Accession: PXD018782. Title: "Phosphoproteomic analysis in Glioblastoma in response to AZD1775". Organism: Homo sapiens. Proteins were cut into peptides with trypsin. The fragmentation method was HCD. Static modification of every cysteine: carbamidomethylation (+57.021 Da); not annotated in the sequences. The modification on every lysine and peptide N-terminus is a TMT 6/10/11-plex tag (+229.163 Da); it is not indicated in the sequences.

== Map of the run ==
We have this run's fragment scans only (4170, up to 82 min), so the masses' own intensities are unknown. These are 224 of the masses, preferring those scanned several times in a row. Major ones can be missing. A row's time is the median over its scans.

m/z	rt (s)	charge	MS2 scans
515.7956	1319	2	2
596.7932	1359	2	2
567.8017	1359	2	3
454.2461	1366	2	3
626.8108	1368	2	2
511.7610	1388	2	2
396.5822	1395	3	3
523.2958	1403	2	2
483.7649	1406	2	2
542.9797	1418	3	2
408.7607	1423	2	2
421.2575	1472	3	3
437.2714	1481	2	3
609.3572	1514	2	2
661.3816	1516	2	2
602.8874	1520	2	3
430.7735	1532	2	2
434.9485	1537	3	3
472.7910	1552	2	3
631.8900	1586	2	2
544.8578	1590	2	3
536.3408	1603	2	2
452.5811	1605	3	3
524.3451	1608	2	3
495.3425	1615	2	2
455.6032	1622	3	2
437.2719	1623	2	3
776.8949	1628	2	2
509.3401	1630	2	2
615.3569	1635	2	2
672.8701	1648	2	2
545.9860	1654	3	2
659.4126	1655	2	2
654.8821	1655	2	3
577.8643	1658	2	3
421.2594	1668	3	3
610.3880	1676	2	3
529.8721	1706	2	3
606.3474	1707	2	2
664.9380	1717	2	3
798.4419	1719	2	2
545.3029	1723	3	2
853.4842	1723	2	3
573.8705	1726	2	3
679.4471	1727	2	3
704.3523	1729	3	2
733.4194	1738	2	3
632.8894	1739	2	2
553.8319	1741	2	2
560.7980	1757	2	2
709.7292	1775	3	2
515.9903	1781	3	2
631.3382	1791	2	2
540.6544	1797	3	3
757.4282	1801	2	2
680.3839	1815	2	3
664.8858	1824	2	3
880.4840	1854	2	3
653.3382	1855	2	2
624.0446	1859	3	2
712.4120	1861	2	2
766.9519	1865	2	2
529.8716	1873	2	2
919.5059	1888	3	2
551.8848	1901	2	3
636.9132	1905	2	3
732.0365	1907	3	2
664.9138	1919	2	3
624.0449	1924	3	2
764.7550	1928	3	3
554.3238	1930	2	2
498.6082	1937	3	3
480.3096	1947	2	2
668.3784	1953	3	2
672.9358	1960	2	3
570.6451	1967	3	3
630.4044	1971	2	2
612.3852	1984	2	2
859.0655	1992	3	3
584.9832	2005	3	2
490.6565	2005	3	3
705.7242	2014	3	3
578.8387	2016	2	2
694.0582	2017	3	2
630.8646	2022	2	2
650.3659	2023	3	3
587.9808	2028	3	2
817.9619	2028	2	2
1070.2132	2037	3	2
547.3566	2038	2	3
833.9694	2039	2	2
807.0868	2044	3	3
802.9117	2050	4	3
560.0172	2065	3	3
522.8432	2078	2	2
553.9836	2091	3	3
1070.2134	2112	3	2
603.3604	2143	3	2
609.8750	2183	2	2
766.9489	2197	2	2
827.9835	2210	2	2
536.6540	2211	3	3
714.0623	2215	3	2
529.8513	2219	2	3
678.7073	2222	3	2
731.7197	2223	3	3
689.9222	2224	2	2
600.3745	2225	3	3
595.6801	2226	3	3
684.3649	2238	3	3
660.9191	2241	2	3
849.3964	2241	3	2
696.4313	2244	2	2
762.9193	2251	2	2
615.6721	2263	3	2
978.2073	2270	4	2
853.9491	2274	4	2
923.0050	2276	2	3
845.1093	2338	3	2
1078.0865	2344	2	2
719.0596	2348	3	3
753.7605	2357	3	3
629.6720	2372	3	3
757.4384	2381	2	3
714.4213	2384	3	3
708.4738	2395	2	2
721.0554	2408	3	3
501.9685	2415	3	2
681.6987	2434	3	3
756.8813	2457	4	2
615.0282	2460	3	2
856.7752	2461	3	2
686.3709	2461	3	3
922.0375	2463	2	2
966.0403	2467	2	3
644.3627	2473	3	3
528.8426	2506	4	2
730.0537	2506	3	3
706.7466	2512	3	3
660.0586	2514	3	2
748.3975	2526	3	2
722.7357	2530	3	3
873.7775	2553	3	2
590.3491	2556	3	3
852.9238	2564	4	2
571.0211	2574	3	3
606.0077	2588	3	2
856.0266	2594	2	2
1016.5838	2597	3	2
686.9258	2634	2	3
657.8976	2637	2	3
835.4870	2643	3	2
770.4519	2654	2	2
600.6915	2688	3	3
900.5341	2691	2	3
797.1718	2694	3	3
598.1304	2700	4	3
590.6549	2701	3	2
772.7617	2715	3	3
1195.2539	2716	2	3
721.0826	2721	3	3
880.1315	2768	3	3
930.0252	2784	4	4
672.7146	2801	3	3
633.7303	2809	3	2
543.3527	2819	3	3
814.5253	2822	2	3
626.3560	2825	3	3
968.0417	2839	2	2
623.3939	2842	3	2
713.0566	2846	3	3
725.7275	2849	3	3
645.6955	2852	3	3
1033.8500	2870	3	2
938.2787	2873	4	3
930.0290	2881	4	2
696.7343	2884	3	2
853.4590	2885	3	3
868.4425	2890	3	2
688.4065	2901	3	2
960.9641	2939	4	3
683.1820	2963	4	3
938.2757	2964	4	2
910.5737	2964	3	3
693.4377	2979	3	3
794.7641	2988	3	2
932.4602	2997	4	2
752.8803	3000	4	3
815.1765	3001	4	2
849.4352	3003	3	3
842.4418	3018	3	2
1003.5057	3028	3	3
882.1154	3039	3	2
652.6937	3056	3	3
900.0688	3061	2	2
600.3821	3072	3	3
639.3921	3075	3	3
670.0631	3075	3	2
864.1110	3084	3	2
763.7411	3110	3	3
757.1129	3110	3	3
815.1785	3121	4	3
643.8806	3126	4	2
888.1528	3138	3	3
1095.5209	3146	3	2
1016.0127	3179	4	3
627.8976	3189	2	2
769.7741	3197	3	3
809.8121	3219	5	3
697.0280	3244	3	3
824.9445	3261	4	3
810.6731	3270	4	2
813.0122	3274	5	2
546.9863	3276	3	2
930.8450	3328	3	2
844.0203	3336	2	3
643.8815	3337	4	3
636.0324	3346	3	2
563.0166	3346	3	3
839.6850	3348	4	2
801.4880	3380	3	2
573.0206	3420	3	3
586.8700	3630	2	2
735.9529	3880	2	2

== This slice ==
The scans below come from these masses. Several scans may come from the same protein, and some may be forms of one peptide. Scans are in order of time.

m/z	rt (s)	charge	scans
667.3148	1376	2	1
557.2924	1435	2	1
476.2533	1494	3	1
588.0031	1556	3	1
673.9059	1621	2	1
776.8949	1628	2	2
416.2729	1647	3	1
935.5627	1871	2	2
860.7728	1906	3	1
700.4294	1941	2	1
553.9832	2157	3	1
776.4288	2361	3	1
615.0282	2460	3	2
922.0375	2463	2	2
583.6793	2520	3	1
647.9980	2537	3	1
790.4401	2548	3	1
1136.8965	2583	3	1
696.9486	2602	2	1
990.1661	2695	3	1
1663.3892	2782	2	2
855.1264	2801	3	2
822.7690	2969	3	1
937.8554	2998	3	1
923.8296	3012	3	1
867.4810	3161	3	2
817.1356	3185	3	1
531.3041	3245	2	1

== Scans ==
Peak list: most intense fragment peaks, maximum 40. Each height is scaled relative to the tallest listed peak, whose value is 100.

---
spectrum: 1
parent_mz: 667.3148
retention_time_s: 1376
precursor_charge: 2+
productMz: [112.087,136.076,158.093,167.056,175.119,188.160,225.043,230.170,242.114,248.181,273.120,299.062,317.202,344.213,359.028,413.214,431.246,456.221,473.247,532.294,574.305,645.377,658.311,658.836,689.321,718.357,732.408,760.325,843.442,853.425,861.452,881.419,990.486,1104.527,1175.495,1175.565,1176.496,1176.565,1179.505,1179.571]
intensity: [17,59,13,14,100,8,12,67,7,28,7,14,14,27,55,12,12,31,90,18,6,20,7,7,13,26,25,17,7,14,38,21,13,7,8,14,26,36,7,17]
Peak labels:
- 175.119: y1 +R
- 760.325: y6
- 317.202: b1 +S
- 574.305: b3 +QE
- 718.357: b5 +SG
- 881.419: b6 +Y
- 158.093: y1-NH3
- 273.120: y2-NH3
- 853.425: a6
- 658.311: prec-H2O^2
- 112.087: imm. R-NH3
- 136.076: imm. Y
- 230.170: tag ion
Sequence: SQESGYYDR
ID confidence: 99%

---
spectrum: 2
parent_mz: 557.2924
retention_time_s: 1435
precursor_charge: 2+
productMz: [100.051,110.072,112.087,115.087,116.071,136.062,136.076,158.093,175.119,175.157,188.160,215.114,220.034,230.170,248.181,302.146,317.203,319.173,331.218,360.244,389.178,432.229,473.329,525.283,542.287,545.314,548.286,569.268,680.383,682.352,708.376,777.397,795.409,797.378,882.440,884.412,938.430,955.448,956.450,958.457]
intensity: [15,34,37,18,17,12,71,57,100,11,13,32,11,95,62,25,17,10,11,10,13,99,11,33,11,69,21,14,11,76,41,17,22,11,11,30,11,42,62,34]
Peak labels:
- 175.119: y1 +R
- 319.173: y3 +SG
- 569.268: y5 +YS
- 682.352: y6 +L
- 797.378: y7 +D
- 317.203: b1 +S
- 432.229: b2 +D
- 545.314: b3 +L
- 708.376: b4 +Y
- 795.409: b5 +S
- 882.440: b6 +S
- 158.093: y1-NH3
- 215.114: y2-NH3
- 302.146: y3-NH3
- 389.178: y4-NH3
- 777.397: b5-H2O
- 680.383: a4
- 548.286: prec-H2O^2
- 112.087: imm. R-NH3
- 136.076: imm. Y
- 230.170: tag ion
Sequence: SDLYSSGR
ID confidence: 99%

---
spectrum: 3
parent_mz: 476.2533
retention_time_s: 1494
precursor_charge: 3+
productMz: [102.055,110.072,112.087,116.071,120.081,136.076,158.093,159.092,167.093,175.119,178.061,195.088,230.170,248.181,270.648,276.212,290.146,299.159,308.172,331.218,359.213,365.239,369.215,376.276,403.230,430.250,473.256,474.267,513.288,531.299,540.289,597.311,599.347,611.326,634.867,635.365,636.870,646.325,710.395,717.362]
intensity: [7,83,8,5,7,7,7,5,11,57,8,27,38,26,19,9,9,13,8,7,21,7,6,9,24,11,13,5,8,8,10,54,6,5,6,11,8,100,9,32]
Peak labels:
- 175.119: y1 +R
- 290.146: y2 +D
- 403.230: y3 +L
- 540.289: y4 +H
- 270.648: y4^2
- 597.311: y5 +G
- 299.159: y5^2
- 710.395: y6 +I
- 359.213: b1 +E
- 430.250: b2 +A
- 531.299: b3 +T
- 646.325: b4 +D
- 717.362: b5 +A
- 158.093: y1-NH3
- 513.288: b3-H2O
- 331.218: a1
- 167.093: internal GH-CO
- 195.088: internal GH
- 308.172: internal IGH
- 102.055: imm. E
- 110.072: imm. H
- 112.087: imm. R-NH3
- 230.170: tag ion
Sequence: EATDAIGHLDR
ID confidence: 99%

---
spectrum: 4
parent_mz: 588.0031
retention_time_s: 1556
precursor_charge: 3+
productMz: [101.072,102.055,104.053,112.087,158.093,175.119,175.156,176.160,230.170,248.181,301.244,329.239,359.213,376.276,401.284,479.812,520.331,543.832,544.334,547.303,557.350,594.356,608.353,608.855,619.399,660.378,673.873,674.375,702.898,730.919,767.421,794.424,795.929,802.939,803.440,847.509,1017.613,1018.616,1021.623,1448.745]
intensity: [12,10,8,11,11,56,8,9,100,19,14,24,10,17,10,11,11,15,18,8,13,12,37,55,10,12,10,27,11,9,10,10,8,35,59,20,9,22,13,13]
Peak labels:
- 175.119: y1 +R
- 547.303: y4 +MLQ
- 359.213: b1 +E
- 543.832: b5^2
- 608.353: b6^2 +E
- 673.873: b7^2 +M
- 158.093: y1-NH3
- 101.072: imm. Q
- 102.055: imm. E
- 104.053: imm. M
- 112.087: imm. R-NH3
- 230.170: tag ion
- 544.334: b5^2 13C
- 608.855: b6^2 13C
Sequence: EKLQEEMLQR
ID confidence: 99%
Further peaks fit a co-eluting peptide: VVEVGSK, 2+, precursor 588.37. Ions: y1 376.276, y3 520.331, b3 557.350, y4 619.399, y6 847.509

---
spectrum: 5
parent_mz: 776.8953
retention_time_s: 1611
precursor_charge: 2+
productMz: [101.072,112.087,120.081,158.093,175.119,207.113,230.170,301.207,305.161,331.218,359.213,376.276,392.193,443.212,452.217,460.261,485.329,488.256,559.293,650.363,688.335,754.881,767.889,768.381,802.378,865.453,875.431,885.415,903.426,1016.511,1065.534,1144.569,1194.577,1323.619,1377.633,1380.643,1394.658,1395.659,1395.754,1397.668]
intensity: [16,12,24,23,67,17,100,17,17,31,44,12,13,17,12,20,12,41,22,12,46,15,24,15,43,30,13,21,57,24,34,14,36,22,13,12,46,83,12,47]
Peak labels:
- 175.119: y1 +R
- 650.363: y5
- 865.453: y7 +NT
- 1065.534: y9 +AE
- 1194.577: y10 +E
- 359.213: b1 +E
- 488.256: b2 +E
- 559.293: b3 +A
- 688.335: b4 +E
- 802.378: b5 +N
- 903.426: b6 +T
- 1016.511: b7 +L
- 1144.569: b8 +Q
- 158.093: y1-NH3
- 305.161: y2-NH3
- 392.193: y3-NH3
- 885.415: b6-H2O
- 331.218: a1
- 460.261: a2
- 875.431: a6
- 767.889: prec-H2O^2
- 768.381: prec-NH3^2
- 101.072: imm. Q
- 112.087: imm. R-NH3
- 120.081: imm. F
- 230.170: tag ion
Sequence: EEAENTLQSFR
ID confidence: 99%

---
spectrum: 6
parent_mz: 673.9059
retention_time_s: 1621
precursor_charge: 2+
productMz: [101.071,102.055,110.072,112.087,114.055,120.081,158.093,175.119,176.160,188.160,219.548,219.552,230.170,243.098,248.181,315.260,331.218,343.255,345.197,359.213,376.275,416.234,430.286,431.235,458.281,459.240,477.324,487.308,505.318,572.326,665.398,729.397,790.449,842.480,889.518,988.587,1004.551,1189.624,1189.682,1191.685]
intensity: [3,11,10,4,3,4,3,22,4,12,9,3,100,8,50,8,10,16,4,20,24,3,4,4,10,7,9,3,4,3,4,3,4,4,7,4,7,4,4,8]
Peak labels:
- 376.275: y1 +K
- 505.318: y2 +E
- 790.449: y5 +DGL
- 889.518: y6 +V
- 988.587: y7 +V
- 359.213: b1 +E
- 458.281: b2 +V
- 729.397: b5 +VDG
- 842.480: b6 +L
- 487.308: y2-H2O
- 331.218: a1
- 430.286: a2
- 102.055: imm. E
- 230.170: tag ion
Sequence: EVVDGLEK
ID confidence: 90%

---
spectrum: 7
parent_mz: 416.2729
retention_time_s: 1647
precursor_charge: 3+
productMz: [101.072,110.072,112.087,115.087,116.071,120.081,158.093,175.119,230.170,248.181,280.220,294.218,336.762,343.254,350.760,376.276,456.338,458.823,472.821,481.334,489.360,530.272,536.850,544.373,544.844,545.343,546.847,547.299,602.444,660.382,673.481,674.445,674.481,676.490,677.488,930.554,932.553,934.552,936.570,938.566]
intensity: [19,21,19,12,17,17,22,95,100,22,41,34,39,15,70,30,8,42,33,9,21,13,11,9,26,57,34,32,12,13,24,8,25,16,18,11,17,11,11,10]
Peak labels: none
Sequence: unassigned

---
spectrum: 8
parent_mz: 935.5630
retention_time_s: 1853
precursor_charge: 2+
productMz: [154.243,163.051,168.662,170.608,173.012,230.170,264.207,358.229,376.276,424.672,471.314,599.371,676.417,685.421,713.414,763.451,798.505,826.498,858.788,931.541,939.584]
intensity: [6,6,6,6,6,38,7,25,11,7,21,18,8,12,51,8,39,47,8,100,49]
Peak labels:
- 376.276: y1 +K
- 676.417: y5
- 763.451: y6 +S
- 931.541: y8 +PA
- 358.229: b2 +GA
- 471.314: b3 +L
- 599.371: b4 +Q
- 713.414: b5 +N
- 826.498: b6 +I
- 939.584: b7 +I
- 685.421: a5
- 798.505: a6
- 230.170: tag ion
Sequence: GALQNIIPASTGAAK
ID confidence: 99%

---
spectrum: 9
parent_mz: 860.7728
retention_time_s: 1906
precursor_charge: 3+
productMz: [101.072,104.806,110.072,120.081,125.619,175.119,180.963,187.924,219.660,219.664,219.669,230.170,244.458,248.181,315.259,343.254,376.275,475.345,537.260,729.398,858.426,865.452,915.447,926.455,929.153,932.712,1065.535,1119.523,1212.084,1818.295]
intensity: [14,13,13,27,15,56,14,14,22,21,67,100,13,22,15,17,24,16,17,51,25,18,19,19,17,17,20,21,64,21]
Against scan 5, this peptide measures about 1027.52 Da heavier. Shared peaks include scan 5's y1, y7 and y9.
Peak labels:
- 175.119: y1 +R
- 865.452: y7
- 1065.535: y9 +AE
- 926.455: y15^2
- 1119.523: y18^2 +QEE
- 343.254: b1 +L
- 729.398: b4 +QEE
- 858.426: b12^2
- 915.447: b13^2 +N
- 315.259: a1
- 101.072: imm. Q
- 120.081: imm. F
- 230.170: tag ion
Sequence: LQEEMLQREEAENTLQSFR
ID confidence: 90%

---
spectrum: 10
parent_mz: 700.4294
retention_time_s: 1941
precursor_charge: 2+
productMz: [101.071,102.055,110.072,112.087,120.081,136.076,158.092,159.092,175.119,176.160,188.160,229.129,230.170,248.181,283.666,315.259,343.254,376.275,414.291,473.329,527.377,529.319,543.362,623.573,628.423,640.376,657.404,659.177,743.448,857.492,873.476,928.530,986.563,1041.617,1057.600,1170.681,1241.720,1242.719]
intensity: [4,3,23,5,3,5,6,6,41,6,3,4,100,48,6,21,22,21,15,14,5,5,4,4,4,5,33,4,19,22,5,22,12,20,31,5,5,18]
Peak labels:
- 175.119: y1 +R
- 543.362: y5
- 657.404: y6 +N
- 873.476: y8 +TD
- 986.563: y9 +L
- 1057.600: y10 +A
- 343.254: b1 +I
- 414.291: b2 +A
- 527.377: b3 +L
- 628.423: b4 +T
- 743.448: b5 +D
- 857.492: b6 +N
- 928.530: b7 +A
- 1041.617: b8 +L
- 158.092: y1-NH3
- 229.129: y2-NH3
- 640.376: y6-NH3
- 315.259: a1
- 112.087: imm. R-NH3
- 230.170: tag ion
Sequence: IALTDNALIAR
ID confidence: 99%

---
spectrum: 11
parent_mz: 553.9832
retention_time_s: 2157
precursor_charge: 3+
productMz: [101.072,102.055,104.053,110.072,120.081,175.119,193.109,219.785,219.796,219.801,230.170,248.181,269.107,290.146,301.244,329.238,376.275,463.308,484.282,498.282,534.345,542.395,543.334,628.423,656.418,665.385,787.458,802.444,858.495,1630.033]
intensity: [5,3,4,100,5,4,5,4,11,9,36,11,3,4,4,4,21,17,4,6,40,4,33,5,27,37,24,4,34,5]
Peak labels:
- 376.275: y1 +K
- 463.308: y2 +S
- 534.345: y3 +A
- 665.385: y4 +M
- 802.444: y5 +H
- 329.238: b1 +V
- 543.334: b3 +VD
- 656.418: b4 +L
- 787.458: b5 +M
- 858.495: b6 +A
- 498.282: b7^2 +H
- 301.244: a1
- 628.423: a4
- 269.107: internal HM
- 104.053: imm. M
- 110.072: imm. H
- 230.170: tag ion
Sequence: VVDLMAHMASK
ID confidence: 99%

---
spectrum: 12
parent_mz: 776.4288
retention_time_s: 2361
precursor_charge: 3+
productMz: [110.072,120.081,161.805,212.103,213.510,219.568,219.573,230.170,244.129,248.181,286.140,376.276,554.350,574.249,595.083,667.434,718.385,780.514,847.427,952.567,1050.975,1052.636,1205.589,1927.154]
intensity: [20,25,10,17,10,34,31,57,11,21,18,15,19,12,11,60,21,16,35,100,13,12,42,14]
Peak labels:
- 718.385: y7
- 847.427: y8 +E
- 1205.589: y11 +PNF
- 554.350: b4
- 667.434: b5 +L
- 780.514: b6 +L
- 952.567: b8 +GD
- 212.103: internal PN
- 286.140: internal LGD
- 120.081: imm. F
- 230.170: tag ion
Sequence: PGGLLLGDVAPNFEANTTVGR
ID confidence: 90%

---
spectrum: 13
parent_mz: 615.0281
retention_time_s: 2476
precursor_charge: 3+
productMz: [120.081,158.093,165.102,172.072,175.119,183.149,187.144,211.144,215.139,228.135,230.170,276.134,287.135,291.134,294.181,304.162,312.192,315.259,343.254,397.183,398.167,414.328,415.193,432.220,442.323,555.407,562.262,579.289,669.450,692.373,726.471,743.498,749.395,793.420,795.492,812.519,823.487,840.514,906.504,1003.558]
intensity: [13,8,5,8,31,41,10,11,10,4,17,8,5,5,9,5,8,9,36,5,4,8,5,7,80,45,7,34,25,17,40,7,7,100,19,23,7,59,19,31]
Peak labels:
- 175.119: y1 +R
- 304.162: y2 +E
- 432.220: y3 +Q
- 579.289: y4 +F
- 692.373: y5 +I
- 793.420: y6 +T
- 906.504: y7 +I
- 1003.558: y8 +P
- 343.254: b1 +L
- 442.323: b2 +V
- 555.407: b3 +I
- 669.450: b4 +N
- 726.471: b5 +G
- 840.514: b6 +N
- 158.093: y1-NH3
- 287.135: y2-NH3
- 415.193: y3-NH3
- 562.262: y4-NH3
- 823.487: b6-NH3
- 315.259: a1
- 414.328: a2
- 812.519: a6
- 172.072: internal NG
- 183.149: internal PI-CO
- 187.144: internal IT-CO
- 211.144: internal PI
- 215.139: internal IT
- 228.135: internal IN
- 276.134: internal FQ
- 294.181: internal PIT-H2O
- 312.192: internal PIT
- 120.081: imm. F
- 230.170: tag ion
Sequence: LVINGNPITIFQER
ID confidence: 99%

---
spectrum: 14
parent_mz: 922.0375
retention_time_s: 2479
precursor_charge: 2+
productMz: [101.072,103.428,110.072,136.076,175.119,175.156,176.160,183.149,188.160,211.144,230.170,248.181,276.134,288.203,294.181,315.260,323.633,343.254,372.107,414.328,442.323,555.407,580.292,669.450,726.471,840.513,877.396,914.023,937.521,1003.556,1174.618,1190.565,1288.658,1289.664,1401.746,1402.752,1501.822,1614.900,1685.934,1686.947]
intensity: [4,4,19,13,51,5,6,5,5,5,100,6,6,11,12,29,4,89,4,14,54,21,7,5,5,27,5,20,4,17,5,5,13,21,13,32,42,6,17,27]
Same neutral mass as scan 13, in a different charge state and at about the same time. Shared peaks include scan 13's b1, b2, b3, b4, b5, b6, y1 and y8.
Peak labels:
- 175.119: y1 +R
- 1003.556: y8
- 1174.618: y10 +GN
- 1288.658: y11 +N
- 1401.746: y12 +I
- 343.254: b1 +L
- 442.323: b2 +V
- 555.407: b3 +I
- 669.450: b4 +N
- 726.471: b5 +G
- 840.513: b6 +N
- 315.260: a1
- 414.328: a2
- 183.149: internal PI-CO
- 211.144: internal PI
- 276.134: internal FQ
- 101.072: imm. Q
- 230.170: tag ion
Sequence: LVINGNPITIFQER
ID confidence: 99%

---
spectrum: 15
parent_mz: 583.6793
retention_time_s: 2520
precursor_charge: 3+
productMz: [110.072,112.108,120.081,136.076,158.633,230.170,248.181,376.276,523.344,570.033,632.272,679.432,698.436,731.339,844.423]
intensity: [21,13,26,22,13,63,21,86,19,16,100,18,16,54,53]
Peak labels:
- 376.276: y1 +K
- 523.344: y2 +F
- 679.432: y4 +GV
- 632.272: b4
- 731.339: b5 +V
- 844.423: b6 +I
- 120.081: imm. F
- 230.170: tag ion
Sequence: DGDDVIIIGVFK
ID confidence: 99%

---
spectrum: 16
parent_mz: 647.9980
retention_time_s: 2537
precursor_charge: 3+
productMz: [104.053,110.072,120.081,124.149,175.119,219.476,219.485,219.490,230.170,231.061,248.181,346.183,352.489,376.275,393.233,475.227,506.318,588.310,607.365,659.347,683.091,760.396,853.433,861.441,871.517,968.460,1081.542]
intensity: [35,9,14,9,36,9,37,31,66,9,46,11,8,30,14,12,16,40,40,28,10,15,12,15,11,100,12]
Peak labels:
- 175.119: y1 +R
- 346.183: y3 +GN
- 475.227: y4 +E
- 588.310: y5 +L
- 659.347: y6 +A
- 760.396: y7 +T
- 861.441: y8 +T
- 393.233: b1 +Y
- 506.318: b2 +L
- 607.365: b3 +T
- 853.433: b5 +MD
- 968.460: b6 +D
- 1081.542: b7 +L
- 231.061: internal DD
- 104.053: imm. M
- 230.170: tag ion
Sequence: YLTMDDLTTALEGNR
ID confidence: 99%

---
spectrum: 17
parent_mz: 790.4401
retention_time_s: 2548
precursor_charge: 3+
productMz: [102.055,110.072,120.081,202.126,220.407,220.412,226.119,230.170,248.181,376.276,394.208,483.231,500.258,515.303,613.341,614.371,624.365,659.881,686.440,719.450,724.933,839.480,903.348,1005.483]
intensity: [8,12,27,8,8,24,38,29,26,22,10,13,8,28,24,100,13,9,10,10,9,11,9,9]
Peak labels:
- 500.258: y4
- 613.341: y5 +L
- 1005.483: y8 +NYD
- 515.303: b3 +GLD
- 614.371: b4 +V
- 839.480: b6 +PQ
- 483.231: y4-NH3
- 226.119: internal PQ
- 230.170: tag ion
Sequence: GLDVPQVSLIINYDLPNNR
ID confidence: 90%

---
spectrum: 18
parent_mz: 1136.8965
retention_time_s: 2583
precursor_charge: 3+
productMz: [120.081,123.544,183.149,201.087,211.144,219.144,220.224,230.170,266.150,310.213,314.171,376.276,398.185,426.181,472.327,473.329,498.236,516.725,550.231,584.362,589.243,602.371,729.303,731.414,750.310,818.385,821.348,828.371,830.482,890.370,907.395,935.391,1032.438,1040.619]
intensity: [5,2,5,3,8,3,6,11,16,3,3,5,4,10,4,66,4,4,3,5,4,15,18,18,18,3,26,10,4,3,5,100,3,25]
Peak labels: none
Sequence: no reliable match

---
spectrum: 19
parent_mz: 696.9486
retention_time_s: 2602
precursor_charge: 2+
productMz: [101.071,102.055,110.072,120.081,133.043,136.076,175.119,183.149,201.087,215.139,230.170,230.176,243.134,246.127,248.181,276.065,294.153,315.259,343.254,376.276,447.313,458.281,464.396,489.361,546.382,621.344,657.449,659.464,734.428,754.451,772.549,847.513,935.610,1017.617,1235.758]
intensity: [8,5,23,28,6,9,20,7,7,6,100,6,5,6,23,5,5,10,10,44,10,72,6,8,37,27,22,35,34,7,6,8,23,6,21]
Peak labels:
- 376.276: y1 +K
- 489.361: y2 +L
- 546.382: y3 +G
- 659.464: y4 +L
- 772.549: y5 +I
- 935.610: y6 +Y
- 343.254: b1 +L
- 458.281: b2 +D
- 621.344: b3 +Y
- 734.428: b4 +I
- 847.513: b5 +L
- 1017.617: b7 +GL
- 315.259: a1
- 136.076: imm. Y
- 230.170: tag ion
Sequence: LDYILGLK
ID confidence: 99%

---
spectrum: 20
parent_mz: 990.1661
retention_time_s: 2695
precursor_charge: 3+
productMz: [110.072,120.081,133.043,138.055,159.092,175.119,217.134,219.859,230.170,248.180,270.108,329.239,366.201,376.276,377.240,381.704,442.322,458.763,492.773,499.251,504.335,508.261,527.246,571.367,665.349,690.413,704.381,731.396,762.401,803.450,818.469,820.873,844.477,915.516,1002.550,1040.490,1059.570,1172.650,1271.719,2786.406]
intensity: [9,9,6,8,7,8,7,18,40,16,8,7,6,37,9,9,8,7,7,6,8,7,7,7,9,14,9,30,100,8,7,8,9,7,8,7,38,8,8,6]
Peak labels:
- 376.276: y1 +K
- 665.349: y3 +CE
- 762.401: y4 +P
- 381.704: y4^2
- 1040.490: y6 +YD
- 329.239: b1 +V
- 442.322: b2 +L
- 571.367: b3 +E
- 731.396: b4 +C
- 844.477: b5 +L
- 915.516: b6 +A
- 1002.550: b7 +S
- 1059.570: b8 +G
- 1172.650: b9 +I
- 1271.719: b10 +V
- 270.108: internal PDG
- 527.246: internal PDGSGI
- 133.043: imm. C(cam)
- 230.170: tag ion
Sequence: VLECLASGIVMPDGSGIYDPCEK
ID confidence: 99%
Further peaks fit a co-eluting peptide: DYPVVSIEDPFDQDDWGAWQK, 3+, precursor 990.15. Ions: y2 504.335, b2 508.261, y3 690.413, b4 704.381, b5 803.450, y5 818.469

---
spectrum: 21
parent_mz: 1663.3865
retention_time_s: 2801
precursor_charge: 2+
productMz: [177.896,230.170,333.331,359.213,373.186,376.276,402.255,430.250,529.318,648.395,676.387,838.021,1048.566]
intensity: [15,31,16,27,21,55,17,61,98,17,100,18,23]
Peak labels:
- 376.276: y1 +K
- 359.213: b1 +E
- 430.250: b2 +A
- 529.318: b3 +V
- 676.387: b4 +F
- 1048.566: b7 +PFQ
- 402.255: a2
- 648.395: a4
- 373.186: internal PFQ
- 230.170: tag ion
Sequence: EAVFPFQPGSVAEVCITFDQANLTVK
ID confidence: 60%

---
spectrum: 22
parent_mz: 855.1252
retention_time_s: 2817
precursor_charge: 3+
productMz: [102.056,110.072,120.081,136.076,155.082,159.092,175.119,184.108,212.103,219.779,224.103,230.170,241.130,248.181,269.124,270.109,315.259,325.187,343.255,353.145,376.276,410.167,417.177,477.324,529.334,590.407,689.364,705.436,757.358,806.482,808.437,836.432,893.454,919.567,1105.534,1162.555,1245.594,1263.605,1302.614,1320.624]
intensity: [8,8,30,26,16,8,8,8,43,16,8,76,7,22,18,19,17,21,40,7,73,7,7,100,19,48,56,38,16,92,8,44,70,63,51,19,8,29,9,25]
Peak labels:
- 376.276: y1 +K
- 477.324: y2 +T
- 590.407: y3 +I
- 705.436: y4 +D
- 806.482: y5 +T
- 919.567: y6 +L
- 343.255: b1 +I
- 529.334: b2 +W
- 689.364: b3 +C
- 836.432: b4 +F
- 893.454: b5 +G
- 1105.534: b7 +PD
- 1162.555: b8 +G
- 1263.605: b9 +T
- 1320.624: b10 +G
- 1245.594: b9-H2O
- 1302.614: b10-H2O
- 315.259: a1
- 808.437: a4
- 155.082: internal GP
- 184.108: internal PN-CO
- 212.103: internal PN
- 269.124: internal GPN
- 270.109: internal GPD
- 325.187: internal PNI
- 417.177: internal FGPD
- 120.081: imm. F
- 159.092: imm. W
- 230.170: tag ion
Sequence: IWCFGPDGTGPNILTDITK
ID confidence: 99%

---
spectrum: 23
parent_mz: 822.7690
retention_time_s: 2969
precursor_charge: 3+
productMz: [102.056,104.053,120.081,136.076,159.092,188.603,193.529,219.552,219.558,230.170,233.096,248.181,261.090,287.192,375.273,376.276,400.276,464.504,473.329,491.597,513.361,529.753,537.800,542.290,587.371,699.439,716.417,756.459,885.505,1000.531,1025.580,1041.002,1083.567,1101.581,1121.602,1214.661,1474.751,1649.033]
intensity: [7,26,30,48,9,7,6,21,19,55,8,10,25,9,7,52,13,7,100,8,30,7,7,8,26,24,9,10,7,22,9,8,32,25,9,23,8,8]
Peak labels:
- 376.276: y1 +K
- 473.329: y2 +P
- 587.371: y3 +N
- 716.417: y4 +E
- 1121.602: y7 +EYL
- 287.192: b1 +G
- 400.276: b2 +I
- 513.361: b3 +I
- 699.439: b4 +W
- 756.459: b5 +G
- 885.505: b6 +E
- 1000.531: b7 +D
- 1101.581: b8 +T
- 1214.661: b9 +L
- 1474.751: b11 +ME
- 1083.567: b8-H2O
- 233.096: internal ME-CO
- 261.090: internal ME
- 102.056: imm. E
- 104.053: imm. M
- 136.076: imm. Y
- 159.092: imm. W
- 230.170: tag ion
Sequence: GIIWGEDTLMEYLENPK
ID confidence: 99%

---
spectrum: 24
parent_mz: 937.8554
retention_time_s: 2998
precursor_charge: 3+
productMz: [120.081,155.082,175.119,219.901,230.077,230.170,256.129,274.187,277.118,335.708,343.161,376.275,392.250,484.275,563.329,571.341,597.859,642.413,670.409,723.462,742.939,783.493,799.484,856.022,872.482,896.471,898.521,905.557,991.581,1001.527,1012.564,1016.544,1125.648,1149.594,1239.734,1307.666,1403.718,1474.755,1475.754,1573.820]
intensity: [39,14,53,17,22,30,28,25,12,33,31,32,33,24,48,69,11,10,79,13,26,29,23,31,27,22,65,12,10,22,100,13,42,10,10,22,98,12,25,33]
Peak labels:
- 175.119: y1 +R
- 274.187: y2 +V
- 872.482: y7
- 1001.527: y8 +E
- 1403.718: y12
- 1474.755: y13 +A
- 1573.820: y14 +V
- 571.341: b3 +INN
- 670.409: b4 +V
- 783.493: b5 +I
- 898.521: b6 +D
- 1012.564: b7 +N
- 1125.648: b8 +L
- 642.413: a4
- 155.082: internal PG
- 230.077: internal DN
- 256.129: internal PGT
- 277.118: internal FE
- 343.161: internal IDN
- 120.081: imm. F
- 230.170: tag ion
Sequence: INNVIDNLIVAPGTFEVQIEEVR
ID confidence: 99%

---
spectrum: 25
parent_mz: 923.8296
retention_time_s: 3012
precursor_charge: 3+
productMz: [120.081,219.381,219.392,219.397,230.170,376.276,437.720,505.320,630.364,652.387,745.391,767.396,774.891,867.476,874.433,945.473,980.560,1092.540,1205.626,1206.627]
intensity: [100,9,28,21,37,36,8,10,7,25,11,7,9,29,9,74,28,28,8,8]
Peak labels:
- 376.276: y1 +K
- 505.320: y2 +E
- 652.387: y3 +F
- 867.476: y5 +SQ
- 980.560: y6 +L
- 630.364: b4
- 745.391: b5 +D
- 874.433: b6 +E
- 945.473: b7 +A
- 1092.540: b8 +F
- 1205.626: b9 +L
- 120.081: imm. F
- 230.170: tag ion
- 1206.627: b9 13C
Sequence: LTADDEAFLSANAGAILSQFEK
ID confidence: 99%

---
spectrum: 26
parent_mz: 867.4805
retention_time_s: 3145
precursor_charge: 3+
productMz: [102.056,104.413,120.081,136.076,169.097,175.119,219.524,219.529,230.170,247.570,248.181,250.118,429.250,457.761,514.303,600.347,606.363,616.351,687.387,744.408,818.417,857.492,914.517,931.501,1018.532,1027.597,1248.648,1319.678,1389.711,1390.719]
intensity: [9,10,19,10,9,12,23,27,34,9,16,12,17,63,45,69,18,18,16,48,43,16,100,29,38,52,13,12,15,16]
Peak labels:
- 175.119: y1 +R
- 600.347: y6
- 818.417: y8 +SM
- 931.501: y9 +L
- 1018.532: y10 +S
- 1389.711: y14
- 616.351: b4
- 687.387: b5 +A
- 744.408: b6 +G
- 857.492: b7 +I
- 914.517: b8 +G
- 1027.597: b9 +L
- 169.097: internal PA
- 230.170: tag ion
- 1390.719: y14 13C
Sequence: DLSAAGIGLLAAATQSLSMPASLGR
ID confidence: 99%

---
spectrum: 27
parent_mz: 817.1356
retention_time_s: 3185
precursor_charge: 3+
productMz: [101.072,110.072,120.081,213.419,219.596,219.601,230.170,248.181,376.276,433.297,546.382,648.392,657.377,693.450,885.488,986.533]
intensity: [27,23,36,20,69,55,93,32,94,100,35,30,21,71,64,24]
Peak labels:
- 376.276: y1 +K
- 433.297: y2 +G
- 546.382: y3 +L
- 693.450: y4 +F
- 657.377: b4
- 885.488: b6 +ID
- 986.533: b7 +T
- 120.081: imm. F
- 230.170: tag ion
Sequence: AIENIDTLTNLESLFLGK
ID confidence: 90%

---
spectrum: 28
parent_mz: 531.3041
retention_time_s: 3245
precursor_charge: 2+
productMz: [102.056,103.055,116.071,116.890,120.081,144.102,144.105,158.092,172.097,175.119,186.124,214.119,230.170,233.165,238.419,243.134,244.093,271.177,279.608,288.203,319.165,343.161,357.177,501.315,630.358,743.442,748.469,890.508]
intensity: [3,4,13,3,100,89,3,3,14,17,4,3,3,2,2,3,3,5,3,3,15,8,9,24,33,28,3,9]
Peak labels: none
Sequence: unidentified

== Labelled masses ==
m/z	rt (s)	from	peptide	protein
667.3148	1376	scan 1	SQESGYYDR	MATR3
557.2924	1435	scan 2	SDLYSSGR	RBMX
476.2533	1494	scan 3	EATDAIGHLDR	ILF3
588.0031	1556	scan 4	EKLQEEMLQR	VIM
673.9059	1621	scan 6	EVVDGLEK	COMT
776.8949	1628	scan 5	EEAENTLQSFR	VIM
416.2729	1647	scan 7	not assigned	-
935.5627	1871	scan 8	GALQNIIPASTGAAK	GAPDH
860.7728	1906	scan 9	LQEEMLQREEAENTLQSFR	VIM
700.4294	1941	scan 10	IALTDNALIAR	RPL7
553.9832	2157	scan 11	VVDLMAHMASK	GAPDH
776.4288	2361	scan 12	PGGLLLGDVAPNFEANTTVGR	PRDX6
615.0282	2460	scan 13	LVINGNPITIFQER	GAPDH
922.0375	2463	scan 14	LVINGNPITIFQER	GAPDH
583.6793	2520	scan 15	DGDDVIIIGVFK	PDIA4
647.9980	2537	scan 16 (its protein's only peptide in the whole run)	YLTMDDLTTALEGNR	BCAT1 (rests on one peptide)
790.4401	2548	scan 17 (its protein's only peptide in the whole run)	GLDVPQVSLIINYDLPNNR	EIF4A3 (rests on one peptide)
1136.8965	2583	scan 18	not assigned	-
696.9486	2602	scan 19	LDYILGLK	RPS9
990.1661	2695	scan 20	VLECLASGIVMPDGSGIYDPCEK	ILF3
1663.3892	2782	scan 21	EAVFPFQPGSVAEVCITFDQANLTVK (uncertain)	LGALS1, if the peptide is right
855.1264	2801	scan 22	IWCFGPDGTGPNILTDITK	EEF2
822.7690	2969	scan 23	GIIWGEDTLMEYLENPK	CYCS
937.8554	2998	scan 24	INNVIDNLIVAPGTFEVQIEEVR	ILF2
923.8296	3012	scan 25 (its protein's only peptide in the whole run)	LTADDEAFLSANAGAILSQFEK	LZIC (rests on one peptide)
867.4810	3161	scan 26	DLSAAGIGLLAAATQSLSMPASLGR	MATR3
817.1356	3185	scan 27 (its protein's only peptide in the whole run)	AIENIDTLTNLESLFLGK	PPP1R7 (rests on one peptide)
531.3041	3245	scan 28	not assigned	-

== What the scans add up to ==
- Scans 1 and 26: 2 peptides of Matrin-3 (MATR3, P43243). These scans cover residues 20-44 and 208-216 of its 847 residues.
- Scans 3 and 20: 2 peptides of Interleukin enhancer-binding factor 3 (ILF3, Q12906). These scans cover residues 275-308 of its 894 residues.
- Scans 4, 5 and 9: 3 peptides of Vimentin (VIM, P08670). These scans cover residues 187-207 of its 466 residues.
- Scans 8, 11, 13 and 14: 3 peptides of Glyceraldehyde-3-phosphate dehydrogenase (GAPDH, P04406). These scans cover residues 67-80, 201-215 and 324-334 of its 335 residues.